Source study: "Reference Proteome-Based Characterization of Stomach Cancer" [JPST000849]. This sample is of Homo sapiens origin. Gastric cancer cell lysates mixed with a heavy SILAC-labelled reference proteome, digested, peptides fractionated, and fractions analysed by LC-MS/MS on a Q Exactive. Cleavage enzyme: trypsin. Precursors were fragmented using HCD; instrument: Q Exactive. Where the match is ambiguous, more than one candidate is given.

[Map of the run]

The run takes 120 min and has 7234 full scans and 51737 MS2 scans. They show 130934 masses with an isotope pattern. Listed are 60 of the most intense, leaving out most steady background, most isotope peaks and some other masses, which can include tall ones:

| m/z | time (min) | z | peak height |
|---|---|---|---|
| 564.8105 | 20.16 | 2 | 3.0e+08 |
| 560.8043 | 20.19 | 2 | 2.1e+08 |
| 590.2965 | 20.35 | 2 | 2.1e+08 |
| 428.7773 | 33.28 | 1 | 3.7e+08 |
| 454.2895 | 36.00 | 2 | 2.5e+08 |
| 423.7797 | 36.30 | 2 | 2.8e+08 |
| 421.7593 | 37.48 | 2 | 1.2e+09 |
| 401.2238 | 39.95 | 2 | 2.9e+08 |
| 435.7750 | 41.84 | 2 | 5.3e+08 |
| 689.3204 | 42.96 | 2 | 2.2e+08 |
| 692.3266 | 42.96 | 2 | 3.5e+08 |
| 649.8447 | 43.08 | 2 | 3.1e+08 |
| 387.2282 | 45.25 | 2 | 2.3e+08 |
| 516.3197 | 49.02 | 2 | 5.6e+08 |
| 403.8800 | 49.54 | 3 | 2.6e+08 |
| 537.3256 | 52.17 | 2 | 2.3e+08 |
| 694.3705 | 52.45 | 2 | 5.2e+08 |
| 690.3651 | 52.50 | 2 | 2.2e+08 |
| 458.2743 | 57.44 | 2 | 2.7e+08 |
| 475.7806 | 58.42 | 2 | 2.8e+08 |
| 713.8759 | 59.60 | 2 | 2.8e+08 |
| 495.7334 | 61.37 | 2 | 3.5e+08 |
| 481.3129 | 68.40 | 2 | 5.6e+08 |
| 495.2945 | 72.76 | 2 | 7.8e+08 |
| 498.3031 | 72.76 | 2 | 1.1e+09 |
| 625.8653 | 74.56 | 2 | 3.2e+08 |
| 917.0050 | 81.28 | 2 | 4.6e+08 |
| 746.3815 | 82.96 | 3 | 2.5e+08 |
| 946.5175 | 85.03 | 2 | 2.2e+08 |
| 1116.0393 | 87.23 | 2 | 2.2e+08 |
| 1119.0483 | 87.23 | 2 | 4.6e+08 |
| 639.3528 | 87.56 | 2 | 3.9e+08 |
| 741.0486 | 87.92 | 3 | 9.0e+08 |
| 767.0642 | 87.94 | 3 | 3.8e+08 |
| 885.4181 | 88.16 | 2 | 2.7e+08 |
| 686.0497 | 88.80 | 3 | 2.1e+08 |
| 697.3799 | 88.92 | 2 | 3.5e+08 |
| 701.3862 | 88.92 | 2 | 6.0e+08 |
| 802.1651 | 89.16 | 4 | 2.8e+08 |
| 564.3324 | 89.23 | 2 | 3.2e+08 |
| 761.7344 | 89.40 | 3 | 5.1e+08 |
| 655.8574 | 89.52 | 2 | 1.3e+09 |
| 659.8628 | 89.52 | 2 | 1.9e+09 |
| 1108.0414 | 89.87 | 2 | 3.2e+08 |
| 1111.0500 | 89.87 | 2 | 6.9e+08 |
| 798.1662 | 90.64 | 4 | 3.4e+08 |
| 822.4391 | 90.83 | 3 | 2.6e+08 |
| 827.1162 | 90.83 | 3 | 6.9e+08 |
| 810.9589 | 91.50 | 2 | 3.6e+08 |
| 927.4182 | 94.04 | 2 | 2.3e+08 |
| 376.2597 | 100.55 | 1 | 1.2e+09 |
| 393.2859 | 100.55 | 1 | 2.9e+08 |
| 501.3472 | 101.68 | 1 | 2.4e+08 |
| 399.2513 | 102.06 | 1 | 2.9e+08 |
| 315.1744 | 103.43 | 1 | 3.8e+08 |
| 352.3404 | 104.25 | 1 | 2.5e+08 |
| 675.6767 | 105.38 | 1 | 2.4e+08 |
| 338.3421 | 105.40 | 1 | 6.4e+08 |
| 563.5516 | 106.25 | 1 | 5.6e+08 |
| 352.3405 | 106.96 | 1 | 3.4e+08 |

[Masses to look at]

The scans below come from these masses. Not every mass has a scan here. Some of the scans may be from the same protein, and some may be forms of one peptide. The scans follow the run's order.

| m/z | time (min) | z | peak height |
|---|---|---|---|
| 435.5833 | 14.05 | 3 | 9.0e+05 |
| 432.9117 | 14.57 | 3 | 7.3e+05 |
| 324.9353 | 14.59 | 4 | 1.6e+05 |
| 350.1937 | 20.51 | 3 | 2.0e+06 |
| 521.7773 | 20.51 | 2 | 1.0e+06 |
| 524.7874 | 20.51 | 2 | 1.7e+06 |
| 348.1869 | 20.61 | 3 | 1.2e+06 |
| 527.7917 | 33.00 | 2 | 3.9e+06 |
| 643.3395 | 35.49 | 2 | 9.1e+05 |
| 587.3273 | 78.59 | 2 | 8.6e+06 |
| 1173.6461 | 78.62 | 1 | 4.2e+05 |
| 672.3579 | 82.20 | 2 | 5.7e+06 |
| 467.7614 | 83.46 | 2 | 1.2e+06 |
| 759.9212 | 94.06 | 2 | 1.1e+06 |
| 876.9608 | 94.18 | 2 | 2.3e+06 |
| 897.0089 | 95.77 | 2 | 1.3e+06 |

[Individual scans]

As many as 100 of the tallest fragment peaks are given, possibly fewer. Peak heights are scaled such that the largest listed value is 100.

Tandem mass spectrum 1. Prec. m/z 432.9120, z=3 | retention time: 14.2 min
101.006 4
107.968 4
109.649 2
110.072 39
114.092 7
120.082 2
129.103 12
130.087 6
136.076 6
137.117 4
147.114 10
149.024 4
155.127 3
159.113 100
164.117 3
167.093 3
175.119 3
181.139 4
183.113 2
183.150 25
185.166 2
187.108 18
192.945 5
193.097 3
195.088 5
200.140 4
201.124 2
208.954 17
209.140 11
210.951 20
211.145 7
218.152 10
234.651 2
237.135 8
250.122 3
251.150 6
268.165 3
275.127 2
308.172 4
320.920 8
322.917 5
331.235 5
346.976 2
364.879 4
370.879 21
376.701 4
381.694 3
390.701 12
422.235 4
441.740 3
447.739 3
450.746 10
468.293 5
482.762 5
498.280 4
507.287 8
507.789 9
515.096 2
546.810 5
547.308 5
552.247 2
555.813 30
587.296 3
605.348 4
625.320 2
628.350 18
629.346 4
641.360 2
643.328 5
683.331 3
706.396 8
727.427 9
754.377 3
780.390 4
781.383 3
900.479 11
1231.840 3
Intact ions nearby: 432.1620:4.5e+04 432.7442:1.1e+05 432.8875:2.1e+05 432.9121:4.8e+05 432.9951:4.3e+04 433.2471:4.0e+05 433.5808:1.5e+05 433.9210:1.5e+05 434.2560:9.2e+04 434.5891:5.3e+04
What each peak is: 159.113 = a2, 110.072 = imm H, 555.813 = y10 2+, 183.150 = int PL-CO, 370.879 = y10 3+, 187.108 = b2, 129.103 = y1-H2O, 900.479 = y8, 147.114 = y1, 218.152 = y2, 450.746 = y8 2+, 507.789 = y9 2+ isotope, 706.396 = y6, 507.287 = y9 2+, 211.145 = int PL, 130.087 = y1-NH3, 251.150 = int HL, 547.308 = y10-NH3 2+, 546.810 = y10-H2O 2+, 643.328 = int PLGHTH, 195.088 = int GH, 468.293 = y4, 331.235 = y3, 200.140 = y2-H2O, 498.280 = y9-H2O 2+, 605.348 = y5, 308.172 = int LGH, 422.235 = y7 2+, 441.740 = y8-H2O 2+, 167.093 = int GH-CO, 268.165 = int PLG, 234.651 = y4 2+, 275.127 = int HH, 201.124 = y2-NH3
Rank 1: SVPLGHTHHLAK
Estimated confidence: firm, 99%
From: Importin-4 (IPO4, Q8TEX9)

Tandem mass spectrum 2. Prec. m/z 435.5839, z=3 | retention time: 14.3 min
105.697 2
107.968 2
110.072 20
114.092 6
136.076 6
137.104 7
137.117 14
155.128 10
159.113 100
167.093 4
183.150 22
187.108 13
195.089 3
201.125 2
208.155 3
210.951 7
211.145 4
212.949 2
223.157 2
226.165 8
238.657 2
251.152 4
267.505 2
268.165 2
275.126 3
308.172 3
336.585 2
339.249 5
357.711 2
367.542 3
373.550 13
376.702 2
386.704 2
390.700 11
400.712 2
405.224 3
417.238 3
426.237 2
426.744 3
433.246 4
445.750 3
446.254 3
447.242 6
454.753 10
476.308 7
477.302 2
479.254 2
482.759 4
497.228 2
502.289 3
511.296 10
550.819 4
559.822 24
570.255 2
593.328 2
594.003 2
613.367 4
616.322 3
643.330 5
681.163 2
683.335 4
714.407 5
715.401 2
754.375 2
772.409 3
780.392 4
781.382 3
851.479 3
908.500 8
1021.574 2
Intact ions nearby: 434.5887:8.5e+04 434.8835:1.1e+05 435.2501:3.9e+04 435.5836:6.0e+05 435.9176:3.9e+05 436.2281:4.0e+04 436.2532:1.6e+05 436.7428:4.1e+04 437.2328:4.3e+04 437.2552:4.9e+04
Relative to scan 1, this peptide measures about 8.02 Da heavier. Recurring here: that scan's b2. Moved by the same mass, divided by the ion's charge: that scan's y1 to 155.128, y2 to 226.165, y3 to 339.249, y4 to 476.308, y4 2+ to 238.657.
What each peak is: 159.113 = a2, 559.822 = y10 2+, 183.150 = int PL-CO, 110.072 = imm H, 137.117 = y1-H2O, 373.550 = y10 3+, 187.108 = b2, 454.753 = y8 2+, 155.128 = y1, 511.296 = y9 2+, 908.500 = y8, 226.165 = y2, 476.308 = y4, 714.407 = y6, 643.330 = int PLGHTH, 339.249 = y3, 251.152 = int HL, 167.093 = int GH-CO, 613.367 = y5, 550.819 = y10-H2O 2+, 211.145 = int PL, 195.089 = int GH, 502.289 = y9-H2O 2+, 275.126 = int HH, 308.172 = int LGH, 417.238 = y7-H2O 2+, 446.254 = y8-H2O 2+ isotope, 445.750 = y8-H2O 2+, 851.479 = y7, 405.224 = int PLGH, 208.155 = y2-H2O, 268.165 = int PLG, 426.237 = y7 2+, 1021.574 = y9, 357.711 = y6 2+, 223.157 = int HL-CO, 238.657 = y4 2+
Rank 1: SVPLGHTHHLAK[Label:13C(6)15N(2)]
Estimated confidence: firm, 99%
From: Importin-4 (IPO4, Q8TEX9)

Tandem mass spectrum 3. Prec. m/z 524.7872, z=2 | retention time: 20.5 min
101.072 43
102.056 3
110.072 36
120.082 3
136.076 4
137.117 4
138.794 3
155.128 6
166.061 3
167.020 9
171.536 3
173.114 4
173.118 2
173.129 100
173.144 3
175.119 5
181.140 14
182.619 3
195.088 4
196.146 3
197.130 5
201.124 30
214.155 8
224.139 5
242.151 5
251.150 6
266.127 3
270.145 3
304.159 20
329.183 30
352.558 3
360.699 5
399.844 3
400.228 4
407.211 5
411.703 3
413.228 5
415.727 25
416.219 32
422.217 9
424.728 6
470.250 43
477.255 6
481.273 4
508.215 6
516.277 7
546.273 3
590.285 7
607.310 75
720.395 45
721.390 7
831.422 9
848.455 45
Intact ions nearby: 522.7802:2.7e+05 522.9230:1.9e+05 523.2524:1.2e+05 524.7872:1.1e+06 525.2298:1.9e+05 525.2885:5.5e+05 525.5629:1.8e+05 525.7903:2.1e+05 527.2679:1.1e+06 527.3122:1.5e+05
What each peak is: 173.129 = a2, 607.310 = y5, 720.395 = y6, 848.455 = y7, 470.250 = y4, 101.072 = imm Q, 110.072 = imm H, 416.219 = y7-NH3 2+, 201.124 = b2, 329.183 = b3, 415.727 = y7-H2O 2+, 304.159 = y5 2+, 181.140 = y1, 831.422 = y7-NH3, 214.155 = int IQ-CO, 590.285 = y5-NH3, 516.277 = precursor-NH3 2+, 251.150 = int IH, 424.728 = y7 2+, 360.699 = y6 2+, 242.151 = int IQ, 413.228 = y3, 195.088 = int HG, 481.273 = y8 2+
Rank 1: SIQIHGTMR[Label:13C(6)]
Estimated confidence: firm, 99%
From: Extended synaptotagmin-2 (ESYT2, A0FGR8)

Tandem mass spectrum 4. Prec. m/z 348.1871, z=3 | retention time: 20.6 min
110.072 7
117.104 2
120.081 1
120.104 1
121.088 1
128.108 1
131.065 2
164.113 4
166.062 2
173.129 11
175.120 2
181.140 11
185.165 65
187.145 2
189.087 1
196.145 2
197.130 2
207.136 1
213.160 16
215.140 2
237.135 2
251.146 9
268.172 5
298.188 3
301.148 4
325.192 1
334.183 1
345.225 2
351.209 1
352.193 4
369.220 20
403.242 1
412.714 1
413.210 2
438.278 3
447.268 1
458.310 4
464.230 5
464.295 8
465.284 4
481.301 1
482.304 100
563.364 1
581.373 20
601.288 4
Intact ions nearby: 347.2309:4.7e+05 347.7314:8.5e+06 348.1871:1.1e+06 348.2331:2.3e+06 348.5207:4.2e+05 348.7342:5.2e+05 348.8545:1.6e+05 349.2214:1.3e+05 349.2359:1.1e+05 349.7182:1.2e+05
Relative to scan 3, this peptide measures about 6.02 Da lighter. Shifted by that mass, divided by the ion's charge: scan 3's y1 to 175.120, y4 to 464.230, y5 to 601.288, y5 2+ to 301.148.
What each peak is: 173.129 = a2, 110.072 = imm H, 464.230 = y4, 601.288 = y5, 301.148 = y5 2+, 413.210 = y7-NH3 2+, 175.120 = y1, 412.714 = y7-H2O 2+
Rank 1: SIQIHGTMR
Estimated confidence: good, 85%
From: Extended synaptotagmin-2 (ESYT2, A0FGR8)

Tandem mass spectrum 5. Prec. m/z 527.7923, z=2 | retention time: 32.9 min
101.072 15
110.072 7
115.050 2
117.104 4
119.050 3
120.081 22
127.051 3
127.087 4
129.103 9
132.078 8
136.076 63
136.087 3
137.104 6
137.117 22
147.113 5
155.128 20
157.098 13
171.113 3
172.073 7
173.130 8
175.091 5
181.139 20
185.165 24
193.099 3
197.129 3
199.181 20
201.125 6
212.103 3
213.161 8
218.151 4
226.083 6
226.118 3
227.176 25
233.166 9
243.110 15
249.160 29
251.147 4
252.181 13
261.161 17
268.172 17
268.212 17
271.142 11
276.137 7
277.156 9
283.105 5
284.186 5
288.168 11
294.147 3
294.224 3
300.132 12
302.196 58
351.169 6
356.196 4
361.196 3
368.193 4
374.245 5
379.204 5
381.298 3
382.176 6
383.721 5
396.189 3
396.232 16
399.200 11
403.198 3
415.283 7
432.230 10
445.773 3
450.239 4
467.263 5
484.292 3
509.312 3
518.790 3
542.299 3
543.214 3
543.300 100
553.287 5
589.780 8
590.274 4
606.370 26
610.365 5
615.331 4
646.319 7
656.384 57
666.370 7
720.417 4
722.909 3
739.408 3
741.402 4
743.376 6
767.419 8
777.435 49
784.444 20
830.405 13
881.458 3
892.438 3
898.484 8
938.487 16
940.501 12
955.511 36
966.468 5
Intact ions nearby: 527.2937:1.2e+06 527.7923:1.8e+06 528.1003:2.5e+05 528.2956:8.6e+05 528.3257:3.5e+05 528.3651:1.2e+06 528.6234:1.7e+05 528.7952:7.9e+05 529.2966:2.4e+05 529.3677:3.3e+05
What each peak is: 543.300 = y4, 656.384 = y5, 955.511 = y8, 120.081 = imm F, 181.139 = y1, 784.444 = y6, 268.172 = y2, 396.232 = y3, 938.487 = y8-NH3, 101.072 = imm Q, 157.098 = b2, 300.132 = int GNQ, 271.142 = b3, 399.200 = b4, 129.103 = a2, 898.484 = y7, 767.419 = y6-NH3, 382.176 = b4-NH3, 379.204 = y3-NH3, 383.721 = y6-H2O 2+, 356.196 = int NQI, 251.147 = y2-NH3, 518.790 = precursor-H2O 2+, 881.458 = y7-NH3
Rank 1: VGNQIFQSR[Label:13C(6)]
Estimated confidence: firm, 99%
From: Extended synaptotagmin-2 (ESYT2, A0FGR8)

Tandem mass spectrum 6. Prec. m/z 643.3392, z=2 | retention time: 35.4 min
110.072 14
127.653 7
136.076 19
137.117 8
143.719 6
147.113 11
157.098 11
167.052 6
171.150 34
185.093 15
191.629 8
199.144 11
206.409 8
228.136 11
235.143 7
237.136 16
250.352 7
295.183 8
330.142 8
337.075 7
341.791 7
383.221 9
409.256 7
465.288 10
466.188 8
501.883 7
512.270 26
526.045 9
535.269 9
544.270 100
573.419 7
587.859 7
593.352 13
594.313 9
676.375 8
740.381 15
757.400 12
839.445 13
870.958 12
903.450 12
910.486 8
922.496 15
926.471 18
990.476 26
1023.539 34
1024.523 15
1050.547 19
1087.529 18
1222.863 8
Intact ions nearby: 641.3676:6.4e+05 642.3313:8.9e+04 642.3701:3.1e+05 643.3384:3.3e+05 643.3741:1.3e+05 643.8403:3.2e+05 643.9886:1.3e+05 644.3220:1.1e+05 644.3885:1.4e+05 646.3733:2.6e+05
What each peak is: 544.270 = y9 2+, 171.150 = a2, 1023.539 = y9-CH4SO, 990.476 = y8, 512.270 = y9-CH4SO 2+, 136.076 = imm Y, 1087.529 = y9, 185.093 = int PS, 740.381 = y6, 839.445 = y7-CH4SO, 593.352 = y5, 903.450 = y7, 157.098 = int PS-CO, 199.144 = b2, 465.288 = y4, 535.269 = y9-H2O 2+, 295.183 = y2
Rank 1: VVPSYM[Oxidation]QAVNR[Label:13C(6)]
Estimated confidence: firm, 99%
From: Importin-4 (IPO4, Q8TEX9)

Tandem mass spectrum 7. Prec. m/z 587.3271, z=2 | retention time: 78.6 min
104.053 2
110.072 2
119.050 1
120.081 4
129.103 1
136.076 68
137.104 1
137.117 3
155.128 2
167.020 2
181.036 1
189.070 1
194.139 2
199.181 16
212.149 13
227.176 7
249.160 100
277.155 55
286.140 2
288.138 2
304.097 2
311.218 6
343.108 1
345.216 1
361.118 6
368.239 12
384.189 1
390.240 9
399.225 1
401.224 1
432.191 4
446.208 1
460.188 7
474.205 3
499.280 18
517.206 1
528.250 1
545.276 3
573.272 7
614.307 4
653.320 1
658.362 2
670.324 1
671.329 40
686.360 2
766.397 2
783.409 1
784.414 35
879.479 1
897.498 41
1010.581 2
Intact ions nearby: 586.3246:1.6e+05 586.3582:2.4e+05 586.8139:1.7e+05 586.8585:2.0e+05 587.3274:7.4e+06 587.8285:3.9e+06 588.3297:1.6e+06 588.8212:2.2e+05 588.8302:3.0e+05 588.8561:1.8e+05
What each peak is: 249.160 = a2, 136.076 = imm Y, 277.155 = b2, 897.498 = y9, 671.329 = y7, 784.414 = y8, 499.280 = y5, 199.181 = int II-CO, 212.149 = y2, 368.239 = y4, 390.240 = b3, 227.176 = int II, 311.218 = y3, 361.118 = int GDMG, 614.307 = y6, 137.117 = y1-H2O, 155.128 = y1, 288.138 = int MGV, 286.140 = int IGD, 194.139 = y2-H2O, 104.053 = imm M, 304.097 = int GDM, 1010.581 = y10, 766.397 = y8-H2O, 399.225 = int IIGD, 189.070 = int MG, 879.479 = y9-H2O, 653.320 = y7-H2O
Rank 1: YIIIGDMGVGK[Label:13C(6)15N(2)]
Estimated confidence: firm, 99%
From: Ras-related protein Rab-14 (RAB14, P61106)

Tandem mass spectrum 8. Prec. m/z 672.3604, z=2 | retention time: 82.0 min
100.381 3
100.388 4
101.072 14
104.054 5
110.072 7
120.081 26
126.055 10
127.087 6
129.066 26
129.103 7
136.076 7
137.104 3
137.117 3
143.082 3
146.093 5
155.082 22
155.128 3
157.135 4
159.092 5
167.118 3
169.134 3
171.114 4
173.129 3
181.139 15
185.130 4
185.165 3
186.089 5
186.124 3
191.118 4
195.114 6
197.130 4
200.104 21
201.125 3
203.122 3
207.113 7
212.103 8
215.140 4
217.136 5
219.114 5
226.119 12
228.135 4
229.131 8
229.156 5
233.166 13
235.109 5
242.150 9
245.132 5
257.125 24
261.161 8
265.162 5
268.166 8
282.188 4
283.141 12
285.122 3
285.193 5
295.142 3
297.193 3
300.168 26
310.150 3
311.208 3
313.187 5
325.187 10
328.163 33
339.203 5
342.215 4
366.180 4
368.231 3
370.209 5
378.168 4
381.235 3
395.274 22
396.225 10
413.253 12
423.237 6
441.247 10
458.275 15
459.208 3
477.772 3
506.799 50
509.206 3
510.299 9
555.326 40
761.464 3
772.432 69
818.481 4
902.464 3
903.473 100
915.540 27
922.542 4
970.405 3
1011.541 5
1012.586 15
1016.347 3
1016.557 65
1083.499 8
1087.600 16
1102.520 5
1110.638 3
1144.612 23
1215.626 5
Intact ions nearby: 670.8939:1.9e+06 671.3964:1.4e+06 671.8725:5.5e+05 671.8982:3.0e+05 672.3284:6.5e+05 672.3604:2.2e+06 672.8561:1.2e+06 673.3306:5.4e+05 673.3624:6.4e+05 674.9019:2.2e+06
What each peak is: 903.473 = y7, 772.432 = y6, 1016.557 = y8, 328.163 = b5, 129.066 = b2, 300.168 = a5, 257.125 = b4, 1144.612 = y10, 395.274 = y3, 200.104 = b3, 1087.600 = y9, 181.139 = y1, 101.072 = a2, 413.253 = a6, 441.247 = b6, 510.299 = y4, 242.150 = int GAL, 229.131 = a4, 136.076 = imm Y, 423.237 = b6-H2O, 313.187 = int AGAL, 217.136 = int LM-CO, 245.132 = int LM, 104.054 = imm M, 265.162 = y2-NH3, 197.130 = int IT-H2O, 378.168 = int VYD, 215.140 = int IT, 157.135 = int AL-CO, 185.130 = int AL, 282.188 = y2, 509.206 = int MVYD, 143.082 = int AA, 310.150 = b5-H2O
Rank 1: GAAGALMVYDITR[Label:13C(6)]
Estimated confidence: firm, 99%
From: Ras-related protein Rab-14 (RAB14, P61106)

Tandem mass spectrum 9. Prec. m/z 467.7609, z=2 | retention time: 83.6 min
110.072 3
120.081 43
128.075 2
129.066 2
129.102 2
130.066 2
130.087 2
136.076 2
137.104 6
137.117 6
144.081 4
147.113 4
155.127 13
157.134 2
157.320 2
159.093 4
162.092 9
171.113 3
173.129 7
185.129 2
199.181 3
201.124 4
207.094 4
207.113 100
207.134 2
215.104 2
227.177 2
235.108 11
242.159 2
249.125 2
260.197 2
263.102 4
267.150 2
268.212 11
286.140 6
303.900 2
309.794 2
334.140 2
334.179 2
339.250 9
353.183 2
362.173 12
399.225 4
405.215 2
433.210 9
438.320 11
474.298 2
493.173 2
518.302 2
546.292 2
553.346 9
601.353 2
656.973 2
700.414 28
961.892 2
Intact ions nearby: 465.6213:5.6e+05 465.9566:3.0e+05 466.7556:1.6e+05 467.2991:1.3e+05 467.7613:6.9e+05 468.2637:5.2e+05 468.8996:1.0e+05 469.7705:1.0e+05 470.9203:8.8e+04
What each peak is: 207.113 = a2, 120.081 = imm F, 700.414 = y6, 155.127 = y1, 362.173 = int FDV, 438.320 = y4, 268.212 = y2, 235.108 = b2, 433.210 = int FDVA, 339.250 = y3, 553.346 = y5, 286.140 = int DVA, 137.117 = y1-H2O, 263.102 = int FD, 399.225 = int DVAL, 171.113 = int VA, 215.104 = int DV, 185.129 = int AL, 157.134 = int AL-CO
Rank 1: SFFDVALK[Label:13C(6)15N(2)]
Estimated confidence: firm, 99%
From: Aryl hydrocarbon receptor (AHR, P35869)

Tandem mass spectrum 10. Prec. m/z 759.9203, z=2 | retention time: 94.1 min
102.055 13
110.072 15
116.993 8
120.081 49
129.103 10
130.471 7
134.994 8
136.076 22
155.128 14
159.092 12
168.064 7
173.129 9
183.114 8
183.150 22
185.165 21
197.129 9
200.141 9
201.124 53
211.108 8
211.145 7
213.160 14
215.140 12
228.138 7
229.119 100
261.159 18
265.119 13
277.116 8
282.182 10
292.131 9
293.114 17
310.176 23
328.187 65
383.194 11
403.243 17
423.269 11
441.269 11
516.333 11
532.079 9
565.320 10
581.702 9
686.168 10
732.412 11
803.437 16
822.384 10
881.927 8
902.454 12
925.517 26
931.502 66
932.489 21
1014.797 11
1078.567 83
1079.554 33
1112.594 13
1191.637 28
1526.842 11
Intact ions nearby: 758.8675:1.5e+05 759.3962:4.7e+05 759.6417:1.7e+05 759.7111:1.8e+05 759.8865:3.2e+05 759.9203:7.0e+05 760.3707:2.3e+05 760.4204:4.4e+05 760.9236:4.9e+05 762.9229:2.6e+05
What each peak is: 229.119 = b2, 1078.567 = y10, 931.502 = y9, 328.187 = b3, 201.124 = a2, 120.081 = imm F, 1191.637 = y11, 310.176 = b3-H2O, 185.165 = int VI-CO, 261.159 = int IF, 403.243 = y3, 803.437 = y7, 213.160 = int VI, 155.128 = y1, 102.055 = a1, 516.333 = y4, 441.269 = b4, 732.412 = y6, 423.269 = b4-H2O, 211.108 = b2-H2O
Rank 1: EVVIFGAASELFTK[Label:13C(6)15N(2)]
Estimated confidence: firm, 99%
From: Hydroxymethylglutaryl-CoA lyase, mitochondrial (HMGCL, P35914)

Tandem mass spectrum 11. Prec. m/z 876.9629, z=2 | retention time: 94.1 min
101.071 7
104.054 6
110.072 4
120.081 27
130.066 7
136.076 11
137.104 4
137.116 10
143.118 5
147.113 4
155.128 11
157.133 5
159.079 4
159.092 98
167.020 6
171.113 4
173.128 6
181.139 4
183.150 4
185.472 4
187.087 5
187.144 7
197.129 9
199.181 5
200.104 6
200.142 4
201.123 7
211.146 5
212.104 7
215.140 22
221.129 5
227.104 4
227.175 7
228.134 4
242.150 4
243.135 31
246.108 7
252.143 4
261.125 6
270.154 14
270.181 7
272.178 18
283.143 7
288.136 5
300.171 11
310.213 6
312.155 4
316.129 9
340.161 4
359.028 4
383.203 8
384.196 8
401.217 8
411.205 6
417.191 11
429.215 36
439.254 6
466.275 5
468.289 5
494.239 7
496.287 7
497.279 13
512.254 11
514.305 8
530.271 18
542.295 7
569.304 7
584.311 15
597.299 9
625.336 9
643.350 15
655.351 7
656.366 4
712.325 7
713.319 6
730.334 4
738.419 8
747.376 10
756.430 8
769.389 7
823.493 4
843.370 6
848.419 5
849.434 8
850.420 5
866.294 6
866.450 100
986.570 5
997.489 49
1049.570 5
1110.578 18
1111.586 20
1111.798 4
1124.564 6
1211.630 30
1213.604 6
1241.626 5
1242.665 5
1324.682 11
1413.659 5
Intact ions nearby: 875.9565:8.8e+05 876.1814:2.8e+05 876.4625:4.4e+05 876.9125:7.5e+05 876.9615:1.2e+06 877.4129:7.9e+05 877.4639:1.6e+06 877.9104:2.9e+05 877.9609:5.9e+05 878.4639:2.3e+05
What each peak is: 866.450 = y8, 159.092 = imm W, 997.489 = y9, 429.215 = b3, 243.135 = b2, 1211.630 = y11, 215.140 = a2, 1111.586 = y10 isotope, 272.178 = int WL-CO, 1110.578 = y10, 643.350 = b5, 584.311 = y5, 270.154 = y2, 497.279 = y4, 155.128 = y1, 300.171 = int WL, 1324.682 = y12, 747.376 = y13-NH3 2+, 137.116 = y1-H2O, 316.129 = int EW, 597.299 = y11-H2O 2+, 625.336 = b5-H2O, 401.217 = a3, 849.434 = y8-NH3, 514.305 = a4, 738.419 = b6-H2O, 756.430 = b6, 655.351 = y6, 542.295 = b4, 283.143 = int PNA, 769.389 = y7, 212.104 = int PN, 104.054 = imm M, 411.205 = b3-H2O, 288.136 = int EW-CO, 848.419 = y8-H2O, 252.143 = y2-H2O, 228.134 = int NL
Rank 1: LEWLTLMPNASNLDK[Label:13C(6)15N(2)]
Estimated confidence: firm, 99%
From: Extended synaptotagmin-2 (ESYT2, A0FGR8)

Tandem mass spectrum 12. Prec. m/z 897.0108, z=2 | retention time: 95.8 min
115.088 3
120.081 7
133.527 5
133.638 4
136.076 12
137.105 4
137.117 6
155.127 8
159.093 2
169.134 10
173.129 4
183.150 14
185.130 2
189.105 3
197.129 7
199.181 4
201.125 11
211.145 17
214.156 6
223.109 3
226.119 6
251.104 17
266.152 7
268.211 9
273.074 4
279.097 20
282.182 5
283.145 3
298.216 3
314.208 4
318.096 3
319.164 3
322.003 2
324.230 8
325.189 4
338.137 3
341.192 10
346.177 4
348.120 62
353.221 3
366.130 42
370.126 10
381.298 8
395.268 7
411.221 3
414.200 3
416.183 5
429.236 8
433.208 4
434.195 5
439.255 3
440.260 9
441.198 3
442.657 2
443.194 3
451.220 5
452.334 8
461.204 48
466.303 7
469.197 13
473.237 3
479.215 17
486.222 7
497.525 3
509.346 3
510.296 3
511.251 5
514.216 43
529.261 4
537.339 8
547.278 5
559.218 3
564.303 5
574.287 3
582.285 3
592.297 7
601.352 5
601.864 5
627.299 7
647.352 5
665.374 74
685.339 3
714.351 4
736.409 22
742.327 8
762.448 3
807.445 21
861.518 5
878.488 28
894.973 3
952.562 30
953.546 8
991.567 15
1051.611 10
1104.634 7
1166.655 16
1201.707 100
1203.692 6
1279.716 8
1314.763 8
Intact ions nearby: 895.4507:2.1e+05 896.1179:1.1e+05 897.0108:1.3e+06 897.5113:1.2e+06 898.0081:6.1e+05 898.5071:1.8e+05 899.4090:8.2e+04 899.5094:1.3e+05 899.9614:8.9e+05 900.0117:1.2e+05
What each peak is: 1201.707 = y12, 665.374 = y6, 348.120 = b3-H2O, 461.204 = b4-H2O, 366.130 = b3, 878.488 = y9, 736.409 = y7, 807.445 = y8, 279.097 = b2, 251.104 = a2, 479.215 = b4, 211.145 = int LP, 991.567 = y10, 183.150 = int LP-CO, 136.076 = imm Y, 201.125 = int SL, 341.192 = y3, 440.260 = y4, 155.127 = y1, 324.230 = int LLP, 537.339 = int PLLAAA, 466.303 = int PLLAA, 592.297 = b5, 395.268 = int PLLA, 226.119 = int PQ, 137.117 = y1-H2O, 564.303 = a5, 601.352 = y12 2+, 511.251 = int PQVGE, 451.220 = a4, 173.129 = int SL-CO, 314.208 = int SLL, 325.189 = int PQV, 414.200 = int QVGE, 574.287 = b5-H2O, 338.137 = a3, 298.216 = int LLA, 185.130 = int LA
Rank 1: DYSLLPLLAAAPQVGEK[Label:13C(6)15N(2)]
Estimated confidence: good, 90%
From: Coilin (COIL, P38432)

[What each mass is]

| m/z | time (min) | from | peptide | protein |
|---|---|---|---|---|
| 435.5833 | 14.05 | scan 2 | SVPLGHTHHLAK[Label:13C(6)15N(2)] | IPO4 |
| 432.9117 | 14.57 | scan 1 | SVPLGHTHHLAK | IPO4 |
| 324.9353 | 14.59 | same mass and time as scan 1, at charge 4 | SVPLGHTHHLAK | IPO4 |
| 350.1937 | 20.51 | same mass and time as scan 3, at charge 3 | SIQIHGTMR[Label:13C(6)] | ESYT2 |
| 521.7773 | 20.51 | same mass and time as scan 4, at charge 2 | SIQIHGTMR | ESYT2 |
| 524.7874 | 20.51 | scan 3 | SIQIHGTMR[Label:13C(6)] | ESYT2 |
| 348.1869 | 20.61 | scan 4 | SIQIHGTMR | ESYT2 |
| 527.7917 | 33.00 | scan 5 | VGNQIFQSR[Label:13C(6)] | ESYT2 |
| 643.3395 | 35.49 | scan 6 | VVPSYM[Oxidation]QAVNR[Label:13C(6)] | IPO4 |
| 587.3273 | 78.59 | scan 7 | YIIIGDMGVGK[Label:13C(6)15N(2)] | RAB14 |
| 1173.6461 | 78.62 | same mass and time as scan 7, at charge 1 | YIIIGDMGVGK[Label:13C(6)15N(2)] | RAB14 |
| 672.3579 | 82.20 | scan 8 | GAAGALMVYDITR[Label:13C(6)] | RAB14 |
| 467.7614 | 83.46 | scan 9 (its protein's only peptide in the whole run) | SFFDVALK[Label:13C(6)15N(2)] | AHR (rests on one peptide) |
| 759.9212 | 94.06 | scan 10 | EVVIFGAASELFTK[Label:13C(6)15N(2)] | HMGCL |
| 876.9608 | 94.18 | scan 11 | LEWLTLMPNASNLDK[Label:13C(6)15N(2)] | ESYT2 |
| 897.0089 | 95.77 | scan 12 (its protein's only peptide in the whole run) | DYSLLPLLAAAPQVGEK[Label:13C(6)15N(2)] | COIL (rests on one peptide) |

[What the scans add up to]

- Scans 1, 2 and 6: 2 peptides of Importin-4 (IPO4, Q8TEX9). These scans cover residues 446-457 and 751-761 of its 1081 residues.
- Scans 3, 4, 5 and 11: 3 peptides of Extended synaptotagmin-2 (ESYT2, A0FGR8). These scans cover residues 293-301, 420-428 and 503-517 of its 921 residues.
- Scans 7 and 8: 2 peptides of Ras-related protein Rab-14 (RAB14, P61106). These scans cover residues 14-24 and 83-95 of its 215 residues.